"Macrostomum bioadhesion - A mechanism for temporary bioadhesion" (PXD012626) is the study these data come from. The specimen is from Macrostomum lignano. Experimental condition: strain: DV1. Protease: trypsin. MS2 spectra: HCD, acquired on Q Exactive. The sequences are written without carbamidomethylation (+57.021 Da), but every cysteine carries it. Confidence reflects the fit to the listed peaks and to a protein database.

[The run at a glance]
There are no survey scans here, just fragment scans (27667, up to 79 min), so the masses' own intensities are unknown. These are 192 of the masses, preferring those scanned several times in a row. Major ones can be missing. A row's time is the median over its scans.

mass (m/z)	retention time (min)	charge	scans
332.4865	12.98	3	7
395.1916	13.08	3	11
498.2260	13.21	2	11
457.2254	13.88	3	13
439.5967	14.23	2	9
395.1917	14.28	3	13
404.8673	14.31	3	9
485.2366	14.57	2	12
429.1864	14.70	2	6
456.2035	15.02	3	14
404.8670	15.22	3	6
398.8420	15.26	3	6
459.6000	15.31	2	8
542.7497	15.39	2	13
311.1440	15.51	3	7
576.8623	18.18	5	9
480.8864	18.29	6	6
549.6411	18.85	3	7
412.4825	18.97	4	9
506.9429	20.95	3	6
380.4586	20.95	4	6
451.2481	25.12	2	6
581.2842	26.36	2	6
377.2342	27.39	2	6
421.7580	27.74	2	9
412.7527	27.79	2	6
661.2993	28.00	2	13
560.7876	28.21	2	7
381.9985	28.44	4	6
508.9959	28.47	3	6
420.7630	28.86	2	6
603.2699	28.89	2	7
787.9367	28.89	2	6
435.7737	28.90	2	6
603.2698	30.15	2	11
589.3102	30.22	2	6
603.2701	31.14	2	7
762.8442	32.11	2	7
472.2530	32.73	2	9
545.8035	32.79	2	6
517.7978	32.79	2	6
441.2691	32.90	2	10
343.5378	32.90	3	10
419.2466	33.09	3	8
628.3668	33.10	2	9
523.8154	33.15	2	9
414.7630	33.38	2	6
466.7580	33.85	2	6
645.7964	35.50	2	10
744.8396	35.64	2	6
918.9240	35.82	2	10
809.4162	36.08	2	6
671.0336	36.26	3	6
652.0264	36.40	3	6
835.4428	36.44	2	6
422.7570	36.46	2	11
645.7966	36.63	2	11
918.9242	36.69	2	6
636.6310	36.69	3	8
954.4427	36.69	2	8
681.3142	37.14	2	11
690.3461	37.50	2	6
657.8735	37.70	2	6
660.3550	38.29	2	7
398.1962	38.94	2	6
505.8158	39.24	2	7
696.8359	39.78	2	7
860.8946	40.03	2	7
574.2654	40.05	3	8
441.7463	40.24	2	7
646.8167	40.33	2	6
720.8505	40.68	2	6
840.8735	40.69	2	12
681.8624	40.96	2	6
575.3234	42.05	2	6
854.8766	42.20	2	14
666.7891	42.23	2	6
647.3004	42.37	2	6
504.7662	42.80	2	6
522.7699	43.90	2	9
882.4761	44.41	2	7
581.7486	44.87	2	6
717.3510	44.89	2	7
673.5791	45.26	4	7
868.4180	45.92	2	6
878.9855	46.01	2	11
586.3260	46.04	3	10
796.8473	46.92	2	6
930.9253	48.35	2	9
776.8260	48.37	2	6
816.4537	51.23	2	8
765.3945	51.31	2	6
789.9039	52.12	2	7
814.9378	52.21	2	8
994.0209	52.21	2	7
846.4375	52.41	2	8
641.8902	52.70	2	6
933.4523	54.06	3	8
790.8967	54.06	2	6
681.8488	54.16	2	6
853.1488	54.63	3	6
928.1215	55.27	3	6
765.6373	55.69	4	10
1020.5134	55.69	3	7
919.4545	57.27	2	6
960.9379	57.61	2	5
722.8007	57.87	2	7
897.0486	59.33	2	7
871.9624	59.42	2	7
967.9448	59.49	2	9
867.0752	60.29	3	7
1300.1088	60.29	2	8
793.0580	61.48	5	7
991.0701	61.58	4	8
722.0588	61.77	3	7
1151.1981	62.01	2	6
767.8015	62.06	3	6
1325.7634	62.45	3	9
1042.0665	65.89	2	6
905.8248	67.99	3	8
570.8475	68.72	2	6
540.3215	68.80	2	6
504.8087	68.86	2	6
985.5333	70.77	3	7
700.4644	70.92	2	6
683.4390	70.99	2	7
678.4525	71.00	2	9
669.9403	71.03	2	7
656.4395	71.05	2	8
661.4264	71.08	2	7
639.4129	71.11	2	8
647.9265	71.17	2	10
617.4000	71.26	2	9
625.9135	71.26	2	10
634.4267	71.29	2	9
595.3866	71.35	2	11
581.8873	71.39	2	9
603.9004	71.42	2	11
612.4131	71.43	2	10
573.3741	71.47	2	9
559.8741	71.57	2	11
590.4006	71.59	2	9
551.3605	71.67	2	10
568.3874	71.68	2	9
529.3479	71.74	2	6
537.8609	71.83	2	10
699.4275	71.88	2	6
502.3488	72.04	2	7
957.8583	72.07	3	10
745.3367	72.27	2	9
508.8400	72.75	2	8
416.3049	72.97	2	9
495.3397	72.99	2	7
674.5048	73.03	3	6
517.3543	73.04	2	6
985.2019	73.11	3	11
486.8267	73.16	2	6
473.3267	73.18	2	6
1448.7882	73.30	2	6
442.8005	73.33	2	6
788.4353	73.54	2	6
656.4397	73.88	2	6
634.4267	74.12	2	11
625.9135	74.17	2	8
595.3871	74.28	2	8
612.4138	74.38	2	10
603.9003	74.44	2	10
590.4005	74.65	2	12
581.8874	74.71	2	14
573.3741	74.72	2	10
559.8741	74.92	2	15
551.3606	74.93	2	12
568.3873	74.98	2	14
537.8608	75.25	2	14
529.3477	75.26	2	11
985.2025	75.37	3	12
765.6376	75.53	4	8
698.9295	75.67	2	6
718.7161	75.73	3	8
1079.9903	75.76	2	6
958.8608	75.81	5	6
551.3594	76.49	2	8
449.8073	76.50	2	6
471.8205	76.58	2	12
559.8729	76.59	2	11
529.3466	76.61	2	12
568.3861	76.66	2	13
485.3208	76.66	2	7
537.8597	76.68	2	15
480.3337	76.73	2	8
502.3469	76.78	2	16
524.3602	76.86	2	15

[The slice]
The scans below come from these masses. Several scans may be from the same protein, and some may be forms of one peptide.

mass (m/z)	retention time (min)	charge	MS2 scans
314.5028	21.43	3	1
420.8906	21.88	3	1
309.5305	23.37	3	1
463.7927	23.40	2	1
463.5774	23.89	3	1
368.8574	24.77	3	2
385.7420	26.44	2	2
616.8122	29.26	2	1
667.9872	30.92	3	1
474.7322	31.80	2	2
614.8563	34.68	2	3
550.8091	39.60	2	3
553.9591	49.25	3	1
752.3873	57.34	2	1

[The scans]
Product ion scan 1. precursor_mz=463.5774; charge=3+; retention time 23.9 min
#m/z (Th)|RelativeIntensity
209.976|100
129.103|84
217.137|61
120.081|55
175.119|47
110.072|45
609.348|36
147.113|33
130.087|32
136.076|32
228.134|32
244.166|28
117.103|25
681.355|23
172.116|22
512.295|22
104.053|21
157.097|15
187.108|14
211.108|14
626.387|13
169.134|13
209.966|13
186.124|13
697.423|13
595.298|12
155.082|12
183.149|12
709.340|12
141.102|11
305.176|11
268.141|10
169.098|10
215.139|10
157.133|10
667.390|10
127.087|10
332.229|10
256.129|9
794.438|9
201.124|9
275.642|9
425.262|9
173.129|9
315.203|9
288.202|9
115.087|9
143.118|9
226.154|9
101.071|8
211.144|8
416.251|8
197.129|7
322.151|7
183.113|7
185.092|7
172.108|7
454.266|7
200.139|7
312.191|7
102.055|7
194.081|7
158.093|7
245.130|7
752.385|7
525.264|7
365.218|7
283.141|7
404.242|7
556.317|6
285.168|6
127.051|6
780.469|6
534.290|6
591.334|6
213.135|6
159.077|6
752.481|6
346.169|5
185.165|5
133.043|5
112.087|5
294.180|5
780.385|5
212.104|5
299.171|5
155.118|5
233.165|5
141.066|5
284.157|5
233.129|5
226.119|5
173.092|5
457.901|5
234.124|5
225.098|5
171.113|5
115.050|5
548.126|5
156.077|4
Assigned peaks: 175.119 (y1), 288.202 (y2), 425.262 (y3), 213.135 (y3²⁺), 512.295 (y4), 609.348 (y5), 305.176 (y5²⁺), 794.438 (y7), 285.168 (b2), 595.298 (b4), 709.340 (b5), 780.385 (b6), 158.093 (y1-NH3), 591.334 (y5-H2O), 268.141 (b2-NH3), 346.169 (b5-H2O²⁺), 101.071 (a1), 752.385 (a6), 457.901 (parent-NH3³⁺), 256.129 (internal APS), 283.141 (internal NAP), 322.151 (internal PSH), 110.072 (immonium H), 112.087 (immonium R-NH3), 120.081 (immonium F), 136.076 (immonium Y)
Likeliest peptide: QRYFNAPSHIR
P(correct): 0.99
From: KOW domain-containing protein (BOX15_Mlig026409g1, A0A267EK55)

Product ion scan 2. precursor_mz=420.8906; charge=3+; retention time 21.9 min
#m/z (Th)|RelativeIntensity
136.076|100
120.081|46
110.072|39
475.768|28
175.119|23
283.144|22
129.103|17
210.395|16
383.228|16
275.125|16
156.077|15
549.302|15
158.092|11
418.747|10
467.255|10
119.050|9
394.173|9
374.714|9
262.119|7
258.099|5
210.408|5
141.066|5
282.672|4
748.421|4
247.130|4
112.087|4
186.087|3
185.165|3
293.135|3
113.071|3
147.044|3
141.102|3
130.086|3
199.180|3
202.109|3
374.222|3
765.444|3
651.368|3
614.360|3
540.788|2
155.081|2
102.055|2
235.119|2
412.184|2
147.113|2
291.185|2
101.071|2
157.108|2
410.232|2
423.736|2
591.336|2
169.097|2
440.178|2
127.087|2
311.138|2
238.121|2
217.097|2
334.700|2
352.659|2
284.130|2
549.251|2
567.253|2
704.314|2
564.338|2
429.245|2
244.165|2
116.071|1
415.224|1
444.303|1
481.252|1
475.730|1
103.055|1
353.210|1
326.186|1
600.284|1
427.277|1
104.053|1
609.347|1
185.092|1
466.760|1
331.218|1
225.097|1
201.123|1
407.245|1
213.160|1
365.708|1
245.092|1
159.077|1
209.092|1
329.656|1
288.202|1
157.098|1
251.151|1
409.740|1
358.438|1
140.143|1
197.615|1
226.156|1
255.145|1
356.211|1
Assigned peaks: 175.119 (y1), 331.218 (y2), 444.303 (y3), 291.185 (y4²⁺), 334.700 (y5²⁺), 765.444 (y6), 383.228 (y6²⁺), 418.747 (y7²⁺), 475.768 (y8²⁺), 549.302 (y9²⁺), 311.138 (b2), 157.108 (y1-H2O), 158.092 (y1-NH3), 427.277 (y3-NH3), 564.338 (y4-NH3), 282.672 (y4-NH3²⁺), 651.368 (y5-NH3), 326.186 (y5-NH3²⁺), 748.421 (y6-NH3), 374.222 (y6-H2O²⁺), 374.714 (y6-NH3²⁺), 409.740 (y7-H2O²⁺), 410.232 (y7-NH3²⁺), 466.760 (y8-H2O²⁺), 467.255 (y8-NH3²⁺), 540.788 (y9-NH3²⁺), 283.144 (a2), 141.102 (internal AP-CO), 157.098 (internal PS-CO), 169.097 (internal AP), 185.092 (internal PS), 186.087 (internal NA), 225.097 (internal SH), 251.151 (internal HI), 262.119 (internal FN), 591.336 (internal PSHIR), 110.072 (immonium H), 112.087 (immonium R-NH3), 120.081 (immonium F), 136.076 (immonium Y)
Likeliest peptide: YFNAPSHIRR
P(correct): 0.99
From: KOW domain-containing protein (BOX15_Mlig026409g1, A0A267EK55)

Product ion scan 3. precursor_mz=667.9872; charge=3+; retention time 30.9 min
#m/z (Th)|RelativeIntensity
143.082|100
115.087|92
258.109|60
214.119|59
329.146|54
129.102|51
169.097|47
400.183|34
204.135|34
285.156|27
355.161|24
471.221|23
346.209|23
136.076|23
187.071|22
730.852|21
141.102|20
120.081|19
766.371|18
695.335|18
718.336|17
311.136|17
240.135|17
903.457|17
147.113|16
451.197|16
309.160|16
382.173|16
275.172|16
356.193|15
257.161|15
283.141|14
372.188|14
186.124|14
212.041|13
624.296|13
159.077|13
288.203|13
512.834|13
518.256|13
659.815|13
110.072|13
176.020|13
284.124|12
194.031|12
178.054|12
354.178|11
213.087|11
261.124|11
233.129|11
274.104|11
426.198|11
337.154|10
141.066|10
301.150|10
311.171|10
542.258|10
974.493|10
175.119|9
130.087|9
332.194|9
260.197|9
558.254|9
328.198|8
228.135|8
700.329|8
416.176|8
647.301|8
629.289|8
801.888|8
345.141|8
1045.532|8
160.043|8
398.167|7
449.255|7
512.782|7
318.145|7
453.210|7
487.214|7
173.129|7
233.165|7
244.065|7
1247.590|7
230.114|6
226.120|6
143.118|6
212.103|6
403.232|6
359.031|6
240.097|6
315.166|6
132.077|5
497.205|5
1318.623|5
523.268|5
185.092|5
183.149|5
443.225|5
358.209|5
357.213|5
Assigned peaks: 147.113 (y1), 204.135 (y2), 275.172 (y3), 346.209 (y4), 518.256 (y6), 647.301 (y7), 718.336 (y8), 903.457 (y10), 974.493 (y11), 1045.532 (y12), 523.268 (y12²⁺), 1247.590 (y14), 624.296 (y14²⁺), 1318.623 (y15), 659.815 (y15²⁺), 695.335 (y16²⁺), 730.852 (y17²⁺), 766.371 (y18²⁺), 801.888 (y19²⁺), 143.082 (b2), 214.119 (b3), 329.146 (b4), 400.183 (b5), 471.221 (b6), 542.258 (b7), 129.102 (y1-H2O), 130.087 (y1-NH3), 257.161 (y3-H2O), 328.198 (y4-H2O), 443.225 (y5-H2O), 629.289 (y7-H2O), 700.329 (y8-H2O), 311.136 (b4-H2O), 382.173 (b5-H2O), 453.210 (b6-H2O), 115.087 (a2), 186.124 (a3), 301.150 (a4), 372.188 (a5), 141.066 (internal AS-H2O), 159.077 (internal AS), 187.071 (internal AD), 212.103 (internal AAS-H2O), 230.114 (internal AAS), 258.109 (internal AAD), 274.104 (internal ASD), 285.156 (internal AAAA), 345.141 (internal AASD)
Likeliest peptide: AAADAAAAAASDAAGKAEGDAAGK
P(correct): 0.99
From: 40S ribosomal protein S8 (BOX15_Mlig003328g1, A0A267G1U1)

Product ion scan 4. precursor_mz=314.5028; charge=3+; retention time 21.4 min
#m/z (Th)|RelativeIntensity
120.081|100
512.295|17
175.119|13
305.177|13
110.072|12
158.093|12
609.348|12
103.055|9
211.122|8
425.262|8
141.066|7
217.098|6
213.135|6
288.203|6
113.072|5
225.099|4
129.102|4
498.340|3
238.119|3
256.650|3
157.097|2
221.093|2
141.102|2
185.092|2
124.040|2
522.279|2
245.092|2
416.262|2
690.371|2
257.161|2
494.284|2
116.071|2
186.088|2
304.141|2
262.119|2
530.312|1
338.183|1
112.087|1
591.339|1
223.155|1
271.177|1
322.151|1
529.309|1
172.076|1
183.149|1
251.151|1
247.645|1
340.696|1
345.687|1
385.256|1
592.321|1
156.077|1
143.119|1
Against scan 1, the neutral mass is about 447.22 Da lighter. The peaks in common include scan 1's y1, y2, y3, y3²⁺, y4, y5 and y5²⁺. Moved by the same mass: scan 1's b5 to 262.119 (b2 here).
Assigned peaks: 175.119 (y1), 288.203 (y2), 425.262 (y3), 213.135 (y3²⁺), 512.295 (y4), 256.650 (y4²⁺), 609.348 (y5), 305.177 (y5²⁺), 340.696 (y6²⁺), 262.119 (b2), 158.093 (y1-NH3), 271.177 (y2-NH3), 494.284 (y4-H2O), 247.645 (y4-H2O²⁺), 591.339 (y5-H2O), 592.321 (y5-NH3), 245.092 (b2-NH3), 157.097 (internal PS-CO), 185.092 (internal PS), 186.088 (internal NA), 223.155 (internal HI-CO), 225.099 (internal SH), 251.151 (internal HI), 304.141 (internal PSH-H2O), 322.151 (internal PSH), 338.183 (internal SHI), 110.072 (immonium H), 112.087 (immonium R-NH3), 120.081 (immonium F)
Likeliest peptide: FNAPSHIR
P(correct): 0.99
From: KOW domain-containing protein (BOX15_Mlig026409g1, A0A267EK55)

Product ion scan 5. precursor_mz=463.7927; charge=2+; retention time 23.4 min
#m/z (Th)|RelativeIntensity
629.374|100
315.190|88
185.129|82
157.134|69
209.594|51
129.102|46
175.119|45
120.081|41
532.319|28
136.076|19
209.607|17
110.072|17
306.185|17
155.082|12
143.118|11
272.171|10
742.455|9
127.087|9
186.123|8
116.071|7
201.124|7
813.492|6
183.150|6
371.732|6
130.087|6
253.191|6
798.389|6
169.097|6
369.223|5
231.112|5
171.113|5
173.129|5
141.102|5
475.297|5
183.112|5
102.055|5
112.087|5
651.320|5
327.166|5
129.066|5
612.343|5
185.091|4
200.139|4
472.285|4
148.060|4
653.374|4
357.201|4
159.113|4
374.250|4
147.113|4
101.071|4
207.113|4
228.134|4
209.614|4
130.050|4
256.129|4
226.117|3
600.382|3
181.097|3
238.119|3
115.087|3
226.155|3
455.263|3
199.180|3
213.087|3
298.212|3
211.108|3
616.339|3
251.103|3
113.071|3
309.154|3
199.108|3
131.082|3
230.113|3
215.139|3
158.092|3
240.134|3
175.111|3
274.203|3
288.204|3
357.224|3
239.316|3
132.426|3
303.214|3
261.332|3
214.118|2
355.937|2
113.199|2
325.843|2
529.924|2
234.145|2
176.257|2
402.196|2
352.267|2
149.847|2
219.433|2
Assigned peaks: 175.119 (y1), 303.214 (y2), 374.250 (y3), 475.297 (y4), 532.319 (y5), 629.374 (y6), 315.190 (y6²⁺), 742.455 (y7), 371.732 (y7²⁺), 813.492 (y8), 185.129 (b2), 298.212 (b3), 158.092 (y1-NH3), 357.224 (y3-NH3), 612.343 (y6-NH3), 306.185 (y6-H2O²⁺), 157.134 (a2), 127.087 (internal PG-CO), 155.082 (internal PG), 200.139 (internal AK), 230.113 (internal GTA), 238.119 (internal PGT-H2O), 256.129 (internal PGT), 327.166 (internal PGTA), 455.263 (internal PGTAK), 112.087 (immonium R-NH3)
Likeliest peptide: IALPGTAKR
P(correct): 0.99
From: 40S ribosomal protein S8 (BOX15_Mlig003328g1, A0A267G1U1)

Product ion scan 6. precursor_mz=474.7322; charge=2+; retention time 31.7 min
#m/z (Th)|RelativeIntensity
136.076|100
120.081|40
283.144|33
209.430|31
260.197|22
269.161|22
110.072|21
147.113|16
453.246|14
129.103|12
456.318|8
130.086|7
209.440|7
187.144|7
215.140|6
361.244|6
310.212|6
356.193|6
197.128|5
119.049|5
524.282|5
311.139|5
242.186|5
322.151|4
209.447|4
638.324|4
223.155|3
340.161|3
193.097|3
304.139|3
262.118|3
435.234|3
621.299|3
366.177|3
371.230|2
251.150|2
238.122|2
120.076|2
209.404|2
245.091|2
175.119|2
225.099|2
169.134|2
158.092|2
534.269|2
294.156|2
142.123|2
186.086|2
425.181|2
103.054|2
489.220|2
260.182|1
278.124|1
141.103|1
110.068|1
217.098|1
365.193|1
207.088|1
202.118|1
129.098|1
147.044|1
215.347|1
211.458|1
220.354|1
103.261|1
Assigned peaks: 269.161 (y2), 356.193 (y3), 453.246 (y4), 524.282 (y5), 638.324 (y6), 311.139 (b2), 425.181 (b3), 251.150 (y2-H2O), 435.234 (y4-H2O), 621.299 (y6-NH3), 283.144 (a2), 158.092 (internal NA-CO), 186.086 (internal NA), 207.088 (internal SH-H2O), 225.099 (internal SH), 262.118 (internal FN), 304.139 (internal PSH-H2O), 322.151 (internal PSH), 110.072 (immonium H), 120.081 (immonium F), 136.076 (immonium Y)
Likeliest peptide: YFNAPSHI
P(correct): 0.98
From: KOW domain-containing protein (BOX15_Mlig026409g1, A0A267EK55)

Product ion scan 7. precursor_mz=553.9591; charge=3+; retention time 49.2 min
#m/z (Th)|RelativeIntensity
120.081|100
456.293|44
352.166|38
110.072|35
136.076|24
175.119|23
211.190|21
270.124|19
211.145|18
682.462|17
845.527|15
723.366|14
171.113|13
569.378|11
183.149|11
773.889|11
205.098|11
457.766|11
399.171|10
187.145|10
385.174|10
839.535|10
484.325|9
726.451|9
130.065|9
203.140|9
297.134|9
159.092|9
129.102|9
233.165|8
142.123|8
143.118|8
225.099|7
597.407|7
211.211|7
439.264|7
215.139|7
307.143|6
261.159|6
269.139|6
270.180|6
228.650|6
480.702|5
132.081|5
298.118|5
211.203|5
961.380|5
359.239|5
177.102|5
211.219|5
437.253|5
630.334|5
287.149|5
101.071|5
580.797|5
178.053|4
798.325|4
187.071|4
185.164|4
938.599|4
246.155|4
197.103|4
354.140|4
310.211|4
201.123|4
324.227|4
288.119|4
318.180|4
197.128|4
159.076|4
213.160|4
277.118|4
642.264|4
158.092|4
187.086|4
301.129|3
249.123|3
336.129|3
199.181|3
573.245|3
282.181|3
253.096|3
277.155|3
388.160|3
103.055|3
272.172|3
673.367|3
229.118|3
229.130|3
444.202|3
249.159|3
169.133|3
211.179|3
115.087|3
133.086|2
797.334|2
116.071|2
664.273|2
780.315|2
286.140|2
Assigned peaks: 175.119 (y1), 246.155 (y2), 359.239 (y3), 456.293 (y4), 228.650 (y4²⁺), 569.378 (y5), 682.462 (y6), 845.527 (y7), 673.367 (y11²⁺), 158.092 (y1-NH3), 229.130 (y2-NH3), 439.264 (y4-NH3), 297.134 (b2-H2O), 298.118 (b2-NH3), 444.202 (b3-H2O), 573.245 (b4-H2O), 797.334 (b6-H2O), 798.325 (b6-NH3), 399.171 (b6-H2O²⁺), 961.380 (b7-NH3), 480.702 (b7-H2O²⁺), 101.071 (a1), 287.149 (a2), 183.149 (internal LP-CO), 197.103 (internal SH-CO), 211.145 (internal LP), 225.099 (internal SH), 249.123 (internal FE-CO), 249.159 (internal YL-CO), 277.118 (internal FE), 277.155 (internal YL), 282.181 (internal PLA), 301.129 (internal HY), 324.227 (internal LLP), 336.129 (internal ESH-H2O), 354.140 (internal ESH), 388.160 (internal SHY), 110.072 (immonium H), 120.081 (immonium F), 136.076 (immonium Y), 159.092 (immonium W)
Likeliest peptide: QWFESHYLLPLAR
P(correct): 0.99
From: 40S ribosomal protein S8 (BOX15_Mlig003328g1, A0A267G1U1)
Probable second peptide in the scan: VAVLELPLVR [z=2] - 171.113 (b2), 270.180 (b3), 484.325 (y4), 597.407 (y5), 726.451 (y6), 839.535 (y7), 938.599 (y8)

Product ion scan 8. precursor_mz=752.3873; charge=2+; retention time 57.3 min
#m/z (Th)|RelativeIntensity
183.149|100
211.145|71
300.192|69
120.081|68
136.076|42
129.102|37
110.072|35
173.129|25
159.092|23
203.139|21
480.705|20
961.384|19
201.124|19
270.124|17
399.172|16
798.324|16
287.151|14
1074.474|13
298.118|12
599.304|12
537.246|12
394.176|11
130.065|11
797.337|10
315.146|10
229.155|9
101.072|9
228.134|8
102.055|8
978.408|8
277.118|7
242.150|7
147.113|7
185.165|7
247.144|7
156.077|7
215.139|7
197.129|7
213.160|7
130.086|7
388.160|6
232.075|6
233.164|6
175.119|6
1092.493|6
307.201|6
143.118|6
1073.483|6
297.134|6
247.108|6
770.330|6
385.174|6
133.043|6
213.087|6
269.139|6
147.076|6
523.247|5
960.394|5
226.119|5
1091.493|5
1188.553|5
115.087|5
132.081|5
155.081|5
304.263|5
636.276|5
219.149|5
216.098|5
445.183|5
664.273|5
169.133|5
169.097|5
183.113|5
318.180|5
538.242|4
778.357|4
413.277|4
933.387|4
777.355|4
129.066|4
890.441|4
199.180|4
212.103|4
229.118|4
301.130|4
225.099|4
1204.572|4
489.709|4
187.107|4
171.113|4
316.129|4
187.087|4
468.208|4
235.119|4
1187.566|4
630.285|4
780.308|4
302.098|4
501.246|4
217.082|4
Relative to scan 7, this peptide measures about 156.10 Da lighter. Moved by the same mass: scan 7's y3 to 203.139 (y2 here), y4 to 300.192 (y3 here), y5 to 413.277 (y4 here).
Assigned peaks: 203.139 (y2), 300.192 (y3), 413.277 (y4), 315.146 (b2), 978.408 (b7), 489.709 (b7²⁺), 1091.493 (b8), 1204.572 (b9), 297.134 (b2-H2O), 298.118 (b2-NH3), 445.183 (b3-NH3), 797.337 (b6-H2O), 798.324 (b6-NH3), 399.172 (b6-H2O²⁺), 960.394 (b7-H2O), 961.384 (b7-NH3), 480.705 (b7-H2O²⁺), 1073.483 (b8-H2O), 1074.474 (b8-NH3), 537.246 (b8-H2O²⁺), 101.072 (a1), 287.151 (a2), 183.149 (internal LP-CO), 211.145 (internal LP), 217.082 (internal ES), 225.099 (internal SH), 277.118 (internal FE), 301.130 (internal HY), 388.160 (internal SHY), 501.246 (internal SHYL), 102.055 (immonium E), 110.072 (immonium H), 120.081 (immonium F), 136.076 (immonium Y), 159.092 (immonium W), 1092.493 (b8 13C)
Likeliest peptide: QWFESHYLLPLA
P(correct): 0.60
From: 40S ribosomal protein S8 (BOX15_Mlig003328g1, A0A267G1U1), if the peptide is right

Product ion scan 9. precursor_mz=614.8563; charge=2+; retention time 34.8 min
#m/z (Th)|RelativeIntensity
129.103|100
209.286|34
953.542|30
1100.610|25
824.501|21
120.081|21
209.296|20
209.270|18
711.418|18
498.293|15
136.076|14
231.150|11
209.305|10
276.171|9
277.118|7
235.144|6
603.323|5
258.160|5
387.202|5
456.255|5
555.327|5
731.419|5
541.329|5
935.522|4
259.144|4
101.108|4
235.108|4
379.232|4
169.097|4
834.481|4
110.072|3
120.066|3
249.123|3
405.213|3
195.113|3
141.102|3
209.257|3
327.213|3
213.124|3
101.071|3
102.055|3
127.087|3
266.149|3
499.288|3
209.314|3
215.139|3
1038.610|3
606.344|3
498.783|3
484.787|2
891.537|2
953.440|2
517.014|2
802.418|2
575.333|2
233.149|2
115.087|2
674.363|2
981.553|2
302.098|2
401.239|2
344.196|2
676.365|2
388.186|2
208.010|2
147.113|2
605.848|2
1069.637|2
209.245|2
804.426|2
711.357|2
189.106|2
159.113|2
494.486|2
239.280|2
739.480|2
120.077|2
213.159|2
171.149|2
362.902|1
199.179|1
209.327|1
Assigned peaks: 120.066 (y1), 233.149 (y2), 401.239 (y4), 498.293 (y5), 711.418 (y7), 824.501 (y8), 953.542 (y9), 1100.610 (y10), 276.171 (b2), 405.213 (b3), 731.419 (b6), 498.783 (b9²⁺), 555.327 (b10²⁺), 102.055 (y1-H2O), 215.139 (y2-H2O), 935.522 (y9-H2O), 258.160 (b2-H2O), 259.144 (b2-NH3), 387.202 (b3-H2O), 388.186 (b3-NH3), 101.108 (a1), 605.848 (parent-H2O²⁺), 606.344 (parent-NH3²⁺), 266.149 (internal PPA), 327.213 (internal LGR), 379.232 (internal PPAL), 456.255 (internal ELGR), 120.081 (immonium F), 499.288 (b9²⁺ 13C)
Likeliest peptide: KFELGRPPALT
P(correct): 0.99
From: 40S ribosomal protein S8 (BOX15_Mlig003328g1, A0A267G1U1)

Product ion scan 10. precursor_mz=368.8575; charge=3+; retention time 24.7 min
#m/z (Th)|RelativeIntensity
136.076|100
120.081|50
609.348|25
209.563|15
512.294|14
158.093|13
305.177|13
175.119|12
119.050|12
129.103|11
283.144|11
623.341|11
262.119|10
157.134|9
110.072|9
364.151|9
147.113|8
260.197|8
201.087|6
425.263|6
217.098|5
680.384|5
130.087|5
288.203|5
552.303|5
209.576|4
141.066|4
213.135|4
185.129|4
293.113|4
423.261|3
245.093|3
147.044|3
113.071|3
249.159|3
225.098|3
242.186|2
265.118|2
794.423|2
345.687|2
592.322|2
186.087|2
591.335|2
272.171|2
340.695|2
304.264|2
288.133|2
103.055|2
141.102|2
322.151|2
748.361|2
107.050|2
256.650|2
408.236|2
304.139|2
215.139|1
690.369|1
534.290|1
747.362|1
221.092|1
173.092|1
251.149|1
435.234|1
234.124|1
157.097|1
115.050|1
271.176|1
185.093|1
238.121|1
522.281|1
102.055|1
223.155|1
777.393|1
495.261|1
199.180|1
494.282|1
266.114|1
Against scan 2, this peptide measures about 156.10 Da lighter. The peaks in common include scan 2's y1. Moved by the same mass, divided by the ion's charge: scan 2's y3 to 288.203 (y2 here), y4²⁺ to 213.135 (y3²⁺ here), y5²⁺ to 256.650 (y4²⁺ here), y6 to 609.348 (y5 here), y6²⁺ to 305.177 (y5²⁺ here).
Assigned peaks: 175.119 (y1), 288.203 (y2), 425.263 (y3), 213.135 (y3²⁺), 512.294 (y4), 256.650 (y4²⁺), 609.348 (y5), 305.177 (y5²⁺), 680.384 (y6), 340.695 (y6²⁺), 794.423 (y7), 158.093 (y1-NH3), 271.176 (y2-NH3), 408.236 (y3-NH3), 494.282 (y4-H2O), 591.335 (y5-H2O), 592.322 (y5-NH3), 283.144 (a2), 157.097 (internal PS-CO), 185.093 (internal PS), 186.087 (internal NA), 223.155 (internal HI-CO), 225.098 (internal SH), 234.124 (internal FN-CO), 251.149 (internal HI), 262.119 (internal FN), 304.139 (internal PSH-H2O), 322.151 (internal PSH), 435.234 (internal PSHI), 110.072 (immonium H), 120.081 (immonium F), 136.076 (immonium Y)
Likeliest peptide: YFNAPSHIR
P(correct): 0.99
From: KOW domain-containing protein (BOX15_Mlig026409g1, A0A267EK55)

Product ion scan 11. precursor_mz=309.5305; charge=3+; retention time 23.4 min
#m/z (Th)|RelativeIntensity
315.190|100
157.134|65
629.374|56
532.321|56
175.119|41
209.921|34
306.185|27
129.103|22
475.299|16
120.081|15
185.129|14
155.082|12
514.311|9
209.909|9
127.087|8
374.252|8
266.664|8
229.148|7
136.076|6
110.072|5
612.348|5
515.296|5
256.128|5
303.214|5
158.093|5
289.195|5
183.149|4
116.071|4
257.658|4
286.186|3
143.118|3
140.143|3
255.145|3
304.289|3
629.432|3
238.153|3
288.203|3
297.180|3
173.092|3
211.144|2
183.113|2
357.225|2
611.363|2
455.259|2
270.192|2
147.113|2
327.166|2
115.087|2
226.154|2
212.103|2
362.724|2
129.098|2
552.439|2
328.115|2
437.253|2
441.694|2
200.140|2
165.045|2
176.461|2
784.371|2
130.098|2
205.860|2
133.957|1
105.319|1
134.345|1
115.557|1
The same neutral mass as scan 5, in a different charge state and at about the same time. Shared peaks include that scan's b2, y1, y2, y3, y4, y5, y6 and y6²⁺.
Assigned peaks: 175.119 (y1), 303.214 (y2), 374.252 (y3), 475.299 (y4), 238.153 (y4²⁺), 532.321 (y5), 266.664 (y5²⁺), 629.374 (y6), 315.190 (y6²⁺), 185.129 (b2), 158.093 (y1-NH3), 286.186 (y2-NH3), 357.225 (y3-NH3), 229.148 (y4-H2O²⁺), 514.311 (y5-H2O), 515.296 (y5-NH3), 257.658 (y5-H2O²⁺), 611.363 (y6-H2O), 612.348 (y6-NH3), 306.185 (y6-H2O²⁺), 362.724 (y7-H2O²⁺), 157.134 (a2), 127.087 (internal PG-CO), 155.082 (internal PG), 173.092 (internal TA), 183.149 (internal LP-CO), 200.140 (internal AK), 211.144 (internal LP), 256.128 (internal PGT), 327.166 (internal PGTA), 455.259 (internal PGTAK)
Likeliest peptide: IALPGTAKR
P(correct): 0.99
From: 40S ribosomal protein S8 (BOX15_Mlig003328g1, A0A267G1U1)

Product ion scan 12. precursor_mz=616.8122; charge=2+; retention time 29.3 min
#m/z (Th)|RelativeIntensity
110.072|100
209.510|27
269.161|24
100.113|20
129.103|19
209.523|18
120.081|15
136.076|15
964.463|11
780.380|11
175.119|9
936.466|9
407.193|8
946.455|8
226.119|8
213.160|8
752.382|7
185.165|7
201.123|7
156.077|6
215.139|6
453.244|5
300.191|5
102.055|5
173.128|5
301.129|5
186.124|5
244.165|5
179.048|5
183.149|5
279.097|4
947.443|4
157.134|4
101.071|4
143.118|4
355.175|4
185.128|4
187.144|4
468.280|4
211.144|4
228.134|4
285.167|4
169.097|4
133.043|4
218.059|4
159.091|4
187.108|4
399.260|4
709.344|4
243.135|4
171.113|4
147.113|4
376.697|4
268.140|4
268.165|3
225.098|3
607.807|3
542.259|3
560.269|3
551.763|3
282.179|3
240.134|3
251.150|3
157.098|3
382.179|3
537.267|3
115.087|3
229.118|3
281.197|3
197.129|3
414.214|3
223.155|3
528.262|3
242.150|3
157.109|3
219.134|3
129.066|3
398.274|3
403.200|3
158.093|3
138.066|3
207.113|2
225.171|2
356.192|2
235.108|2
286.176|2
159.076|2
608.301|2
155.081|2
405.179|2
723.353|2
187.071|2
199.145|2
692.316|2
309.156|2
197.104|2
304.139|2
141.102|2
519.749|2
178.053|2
Relative to scan 1, this peptide measures about 156.10 Da lighter. Recurring here: that scan's b2, b5 and b6. Shifted by that mass: that scan's y3 to 269.161 (y2 here), y4 to 356.192 (y3 here), y5 to 453.244 (y4 here).
Assigned peaks: 269.161 (y2), 356.192 (y3), 453.244 (y4), 285.167 (b2), 709.344 (b5), 355.175 (b5²⁺), 780.380 (b6), 964.463 (b8), 251.150 (y2-H2O), 268.140 (b2-NH3), 692.316 (b5-NH3), 382.179 (b6-NH3²⁺), 946.455 (b8-H2O), 947.443 (b8-NH3), 542.259 (b9-H2O²⁺), 101.071 (a1), 752.382 (a6), 936.466 (a8), 607.807 (parent-H2O²⁺), 608.301 (parent-NH3²⁺), 110.072 (immonium H), 120.081 (immonium F), 136.076 (immonium Y)
Likeliest peptide: QRYFNAPSHI
P(correct): 0.98
From: KOW domain-containing protein (BOX15_Mlig026409g1, A0A267EK55)

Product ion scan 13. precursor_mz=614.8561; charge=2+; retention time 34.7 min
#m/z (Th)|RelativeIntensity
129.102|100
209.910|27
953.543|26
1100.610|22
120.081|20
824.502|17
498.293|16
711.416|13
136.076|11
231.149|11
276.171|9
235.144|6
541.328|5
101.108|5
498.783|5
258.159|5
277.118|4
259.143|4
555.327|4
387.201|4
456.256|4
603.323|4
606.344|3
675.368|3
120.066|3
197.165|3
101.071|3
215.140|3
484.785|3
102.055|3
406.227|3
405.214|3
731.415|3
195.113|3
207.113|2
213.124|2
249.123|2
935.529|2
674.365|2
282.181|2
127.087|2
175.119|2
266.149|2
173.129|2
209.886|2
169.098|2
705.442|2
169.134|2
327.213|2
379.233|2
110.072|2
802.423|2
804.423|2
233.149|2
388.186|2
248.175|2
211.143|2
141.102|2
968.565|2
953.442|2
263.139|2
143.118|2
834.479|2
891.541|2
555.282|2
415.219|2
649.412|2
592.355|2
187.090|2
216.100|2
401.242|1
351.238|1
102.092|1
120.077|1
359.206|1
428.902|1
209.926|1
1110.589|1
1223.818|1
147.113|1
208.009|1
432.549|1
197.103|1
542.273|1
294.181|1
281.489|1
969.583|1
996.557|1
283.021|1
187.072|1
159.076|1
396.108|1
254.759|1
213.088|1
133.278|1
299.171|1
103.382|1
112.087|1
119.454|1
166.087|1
The same precursor as scan 9 and at about the same time. Shared peaks include that scan's y1, y2, y4, y5, y7, y8, y9 and y10.
Assigned peaks: 120.066 (y1), 233.149 (y2), 401.242 (y4), 498.293 (y5), 711.416 (y7), 824.502 (y8), 953.543 (y9), 1100.610 (y10), 276.171 (b2), 405.214 (b3), 731.415 (b6), 996.557 (b9), 498.783 (b9²⁺), 555.327 (b10²⁺), 102.055 (y1-H2O), 215.140 (y2-H2O), 935.529 (y9-H2O), 258.159 (b2-H2O), 259.143 (b2-NH3), 387.201 (b3-H2O), 388.186 (b3-NH3), 406.227 (b7-NH3²⁺), 101.108 (a1), 248.175 (a2), 968.565 (a9), 606.344 (parent-NH3²⁺), 266.149 (internal PPA), 282.181 (internal PAL), 327.213 (internal LGR), 379.233 (internal PPAL), 456.256 (internal ELGR), 112.087 (immonium R-NH3), 120.081 (immonium F)
Likeliest peptide: KFELGRPPALT
P(correct): 0.99
From: 40S ribosomal protein S8 (BOX15_Mlig003328g1, A0A267G1U1)

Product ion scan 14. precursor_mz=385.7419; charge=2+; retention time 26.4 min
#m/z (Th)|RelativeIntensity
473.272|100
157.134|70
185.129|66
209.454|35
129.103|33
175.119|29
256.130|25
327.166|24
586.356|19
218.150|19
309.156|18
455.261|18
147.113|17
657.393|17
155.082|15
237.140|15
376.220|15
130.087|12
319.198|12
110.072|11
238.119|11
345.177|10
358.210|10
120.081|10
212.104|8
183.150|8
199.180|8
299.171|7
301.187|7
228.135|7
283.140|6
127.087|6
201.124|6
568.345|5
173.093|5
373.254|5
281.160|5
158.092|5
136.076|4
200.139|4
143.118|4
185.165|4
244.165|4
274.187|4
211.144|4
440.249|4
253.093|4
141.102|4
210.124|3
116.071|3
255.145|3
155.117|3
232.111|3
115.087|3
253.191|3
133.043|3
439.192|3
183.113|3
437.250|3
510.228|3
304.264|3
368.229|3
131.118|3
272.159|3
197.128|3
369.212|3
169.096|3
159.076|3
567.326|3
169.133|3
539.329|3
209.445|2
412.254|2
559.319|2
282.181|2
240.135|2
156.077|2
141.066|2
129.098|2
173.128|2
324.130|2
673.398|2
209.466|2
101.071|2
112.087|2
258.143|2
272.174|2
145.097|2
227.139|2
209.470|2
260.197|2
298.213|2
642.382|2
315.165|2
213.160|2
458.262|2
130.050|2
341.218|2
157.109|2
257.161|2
Compared with scan 11, the neutral mass is about 156.10 Da lighter. The peaks in common include scan 11's b2. Moved by the same mass: scan 11's y2 to 147.113 (y1 here), y3 to 218.150 (y2 here), y4 to 319.198 (y3 here), y5 to 376.220 (y4 here), y6 to 473.272 (y5 here).
Assigned peaks: 147.113 (y1), 218.150 (y2), 319.198 (y3), 376.220 (y4), 473.272 (y5), 237.140 (y5²⁺), 586.356 (y6), 657.393 (y7), 185.129 (b2), 298.213 (b3), 129.103 (y1-H2O), 130.087 (y1-NH3), 200.139 (y2-H2O), 201.124 (y2-NH3), 301.187 (y3-H2O), 358.210 (y4-H2O), 455.261 (y5-H2O), 228.135 (y5-H2O²⁺), 568.345 (y6-H2O), 157.134 (a2), 127.087 (internal PG-CO), 141.066 (internal GT-H2O), 145.097 (internal TA-CO), 155.082 (internal PG), 159.076 (internal GT), 173.093 (internal TA), 183.150 (internal LP-CO), 211.144 (internal LP), 238.119 (internal PGT-H2O), 256.130 (internal PGT), 282.181 (internal ALP), 327.166 (internal PGTA), 369.212 (internal LPGT)
Likeliest peptide: IALPGTAK
P(correct): 0.99
From: 40S ribosomal protein S8 (BOX15_Mlig003328g1, A0A267G1U1)

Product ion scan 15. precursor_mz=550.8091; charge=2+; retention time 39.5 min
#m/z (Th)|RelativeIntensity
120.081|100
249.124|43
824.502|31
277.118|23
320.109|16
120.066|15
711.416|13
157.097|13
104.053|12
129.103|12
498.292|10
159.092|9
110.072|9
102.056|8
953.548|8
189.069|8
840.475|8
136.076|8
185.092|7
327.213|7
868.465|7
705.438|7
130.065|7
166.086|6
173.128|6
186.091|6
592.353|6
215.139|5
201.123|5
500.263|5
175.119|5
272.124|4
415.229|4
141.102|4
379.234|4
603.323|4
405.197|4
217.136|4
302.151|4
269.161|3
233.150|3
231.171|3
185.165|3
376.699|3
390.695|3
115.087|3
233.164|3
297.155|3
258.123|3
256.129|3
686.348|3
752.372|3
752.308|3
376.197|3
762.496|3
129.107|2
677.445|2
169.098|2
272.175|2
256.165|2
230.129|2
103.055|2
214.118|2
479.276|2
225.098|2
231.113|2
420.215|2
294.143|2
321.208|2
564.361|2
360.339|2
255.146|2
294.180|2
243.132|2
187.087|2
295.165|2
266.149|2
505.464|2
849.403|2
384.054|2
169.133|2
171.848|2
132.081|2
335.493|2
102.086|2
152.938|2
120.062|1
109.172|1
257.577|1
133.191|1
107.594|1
Relative to scan 13, the neutral mass is about 128.09 Da lighter. Shared peaks include that scan's y1, y2, y5, y7, y8 and y9. Shifted by that mass: that scan's b3 to 277.118 (b2 here), b6 to 603.323 (b5 here), b9 to 868.465 (b8 here).
Assigned peaks: 120.066 (y1), 233.150 (y2), 498.292 (y5), 711.416 (y7), 824.502 (y8), 953.548 (y9), 277.118 (b2), 603.323 (b5), 868.465 (b8), 102.056 (y1-H2O), 215.139 (y2-H2O), 249.124 (a2), 840.475 (a8), 141.102 (internal PA-CO), 169.098 (internal PA), 243.132 (internal EL), 266.149 (internal PPA), 327.213 (internal LGR), 379.234 (internal PPAL), 120.081 (immonium F)
Likeliest peptide: FELGRPPALT
P(correct): 0.99
From: 40S ribosomal protein S8 (BOX15_Mlig003328g1, A0A267G1U1)

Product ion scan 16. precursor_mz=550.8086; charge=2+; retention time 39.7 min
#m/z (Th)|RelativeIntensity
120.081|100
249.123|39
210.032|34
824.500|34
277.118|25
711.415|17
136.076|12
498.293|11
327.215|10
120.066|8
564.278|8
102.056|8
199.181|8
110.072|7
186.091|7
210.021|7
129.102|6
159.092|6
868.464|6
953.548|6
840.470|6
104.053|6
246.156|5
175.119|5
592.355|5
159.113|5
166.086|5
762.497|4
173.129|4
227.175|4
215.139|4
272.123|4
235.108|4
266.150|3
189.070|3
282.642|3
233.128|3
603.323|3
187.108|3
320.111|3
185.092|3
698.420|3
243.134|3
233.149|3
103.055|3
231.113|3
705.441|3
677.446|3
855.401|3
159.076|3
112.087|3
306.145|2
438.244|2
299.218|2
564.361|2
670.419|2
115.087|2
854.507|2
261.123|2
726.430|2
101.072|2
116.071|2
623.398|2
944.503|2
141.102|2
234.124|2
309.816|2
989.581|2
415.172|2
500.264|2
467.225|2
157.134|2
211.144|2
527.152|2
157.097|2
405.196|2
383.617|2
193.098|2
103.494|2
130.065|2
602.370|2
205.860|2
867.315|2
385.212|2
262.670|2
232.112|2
Same precursor as scan 15 and at about the same time. The peaks in common include scan 15's b5, b8, y1, y2, y5, y7, y8 and y9.
Assigned peaks: 120.066 (y1), 233.149 (y2), 498.293 (y5), 711.415 (y7), 824.500 (y8), 953.548 (y9), 277.118 (b2), 603.323 (b5), 868.464 (b8), 102.056 (y1-H2O), 215.139 (y2-H2O), 249.123 (a2), 840.470 (a8), 243.134 (internal EL), 266.150 (internal PPA), 327.215 (internal LGR), 112.087 (immonium R-NH3), 120.081 (immonium F)
Likeliest peptide: FELGRPPALT
P(correct): 0.99
From: 40S ribosomal protein S8 (BOX15_Mlig003328g1, A0A267G1U1)

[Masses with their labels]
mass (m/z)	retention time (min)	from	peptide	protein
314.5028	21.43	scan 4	FNAPSHIR	KOW domain-containing protein (A0A267EK55)
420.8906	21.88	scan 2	YFNAPSHIRR	KOW domain-containing protein (A0A267EK55)
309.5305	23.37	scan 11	IALPGTAKR	40S ribosomal protein S8 (A0A267G1U1)
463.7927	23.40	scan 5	IALPGTAKR	40S ribosomal protein S8 (A0A267G1U1)
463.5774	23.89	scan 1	QRYFNAPSHIR	KOW domain-containing protein (A0A267EK55)
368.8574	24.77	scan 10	YFNAPSHIR	KOW domain-containing protein (A0A267EK55)
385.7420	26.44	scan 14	IALPGTAK	40S ribosomal protein S8 (A0A267G1U1)
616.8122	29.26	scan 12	QRYFNAPSHI	KOW domain-containing protein (A0A267EK55)
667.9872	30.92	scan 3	AAADAAAAAASDAAGKAEGDAAGK	40S ribosomal protein S8 (A0A267G1U1)
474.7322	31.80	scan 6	YFNAPSHI	KOW domain-containing protein (A0A267EK55)
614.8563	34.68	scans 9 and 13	KFELGRPPALT	40S ribosomal protein S8 (A0A267G1U1)
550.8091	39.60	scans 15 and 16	FELGRPPALT	40S ribosomal protein S8 (A0A267G1U1)
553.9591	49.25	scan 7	QWFESHYLLPLAR	40S ribosomal protein S8 (A0A267G1U1)
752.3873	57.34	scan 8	QWFESHYLLPLA (uncertain)	40S ribosomal protein S8 (A0A267G1U1), if the peptide is right

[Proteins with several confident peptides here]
- Scans 1, 2, 4, 6, 10 and 12: 6 peptides of KOW domain-containing protein (BOX15_Mlig026409g1, A0A267EK55). These scans cover residues 18-29 of its 147 residues.
- Scans 3, 5, 7, 9, 11, 13, 14, 15 and 16: 6 peptides of 40S ribosomal protein S8 (BOX15_Mlig003328g1, A0A267G1U1). These scans cover residues 23-33, 35-43, 112-124 and 132-155 of its 233 residues. Scan 8 may belong here too.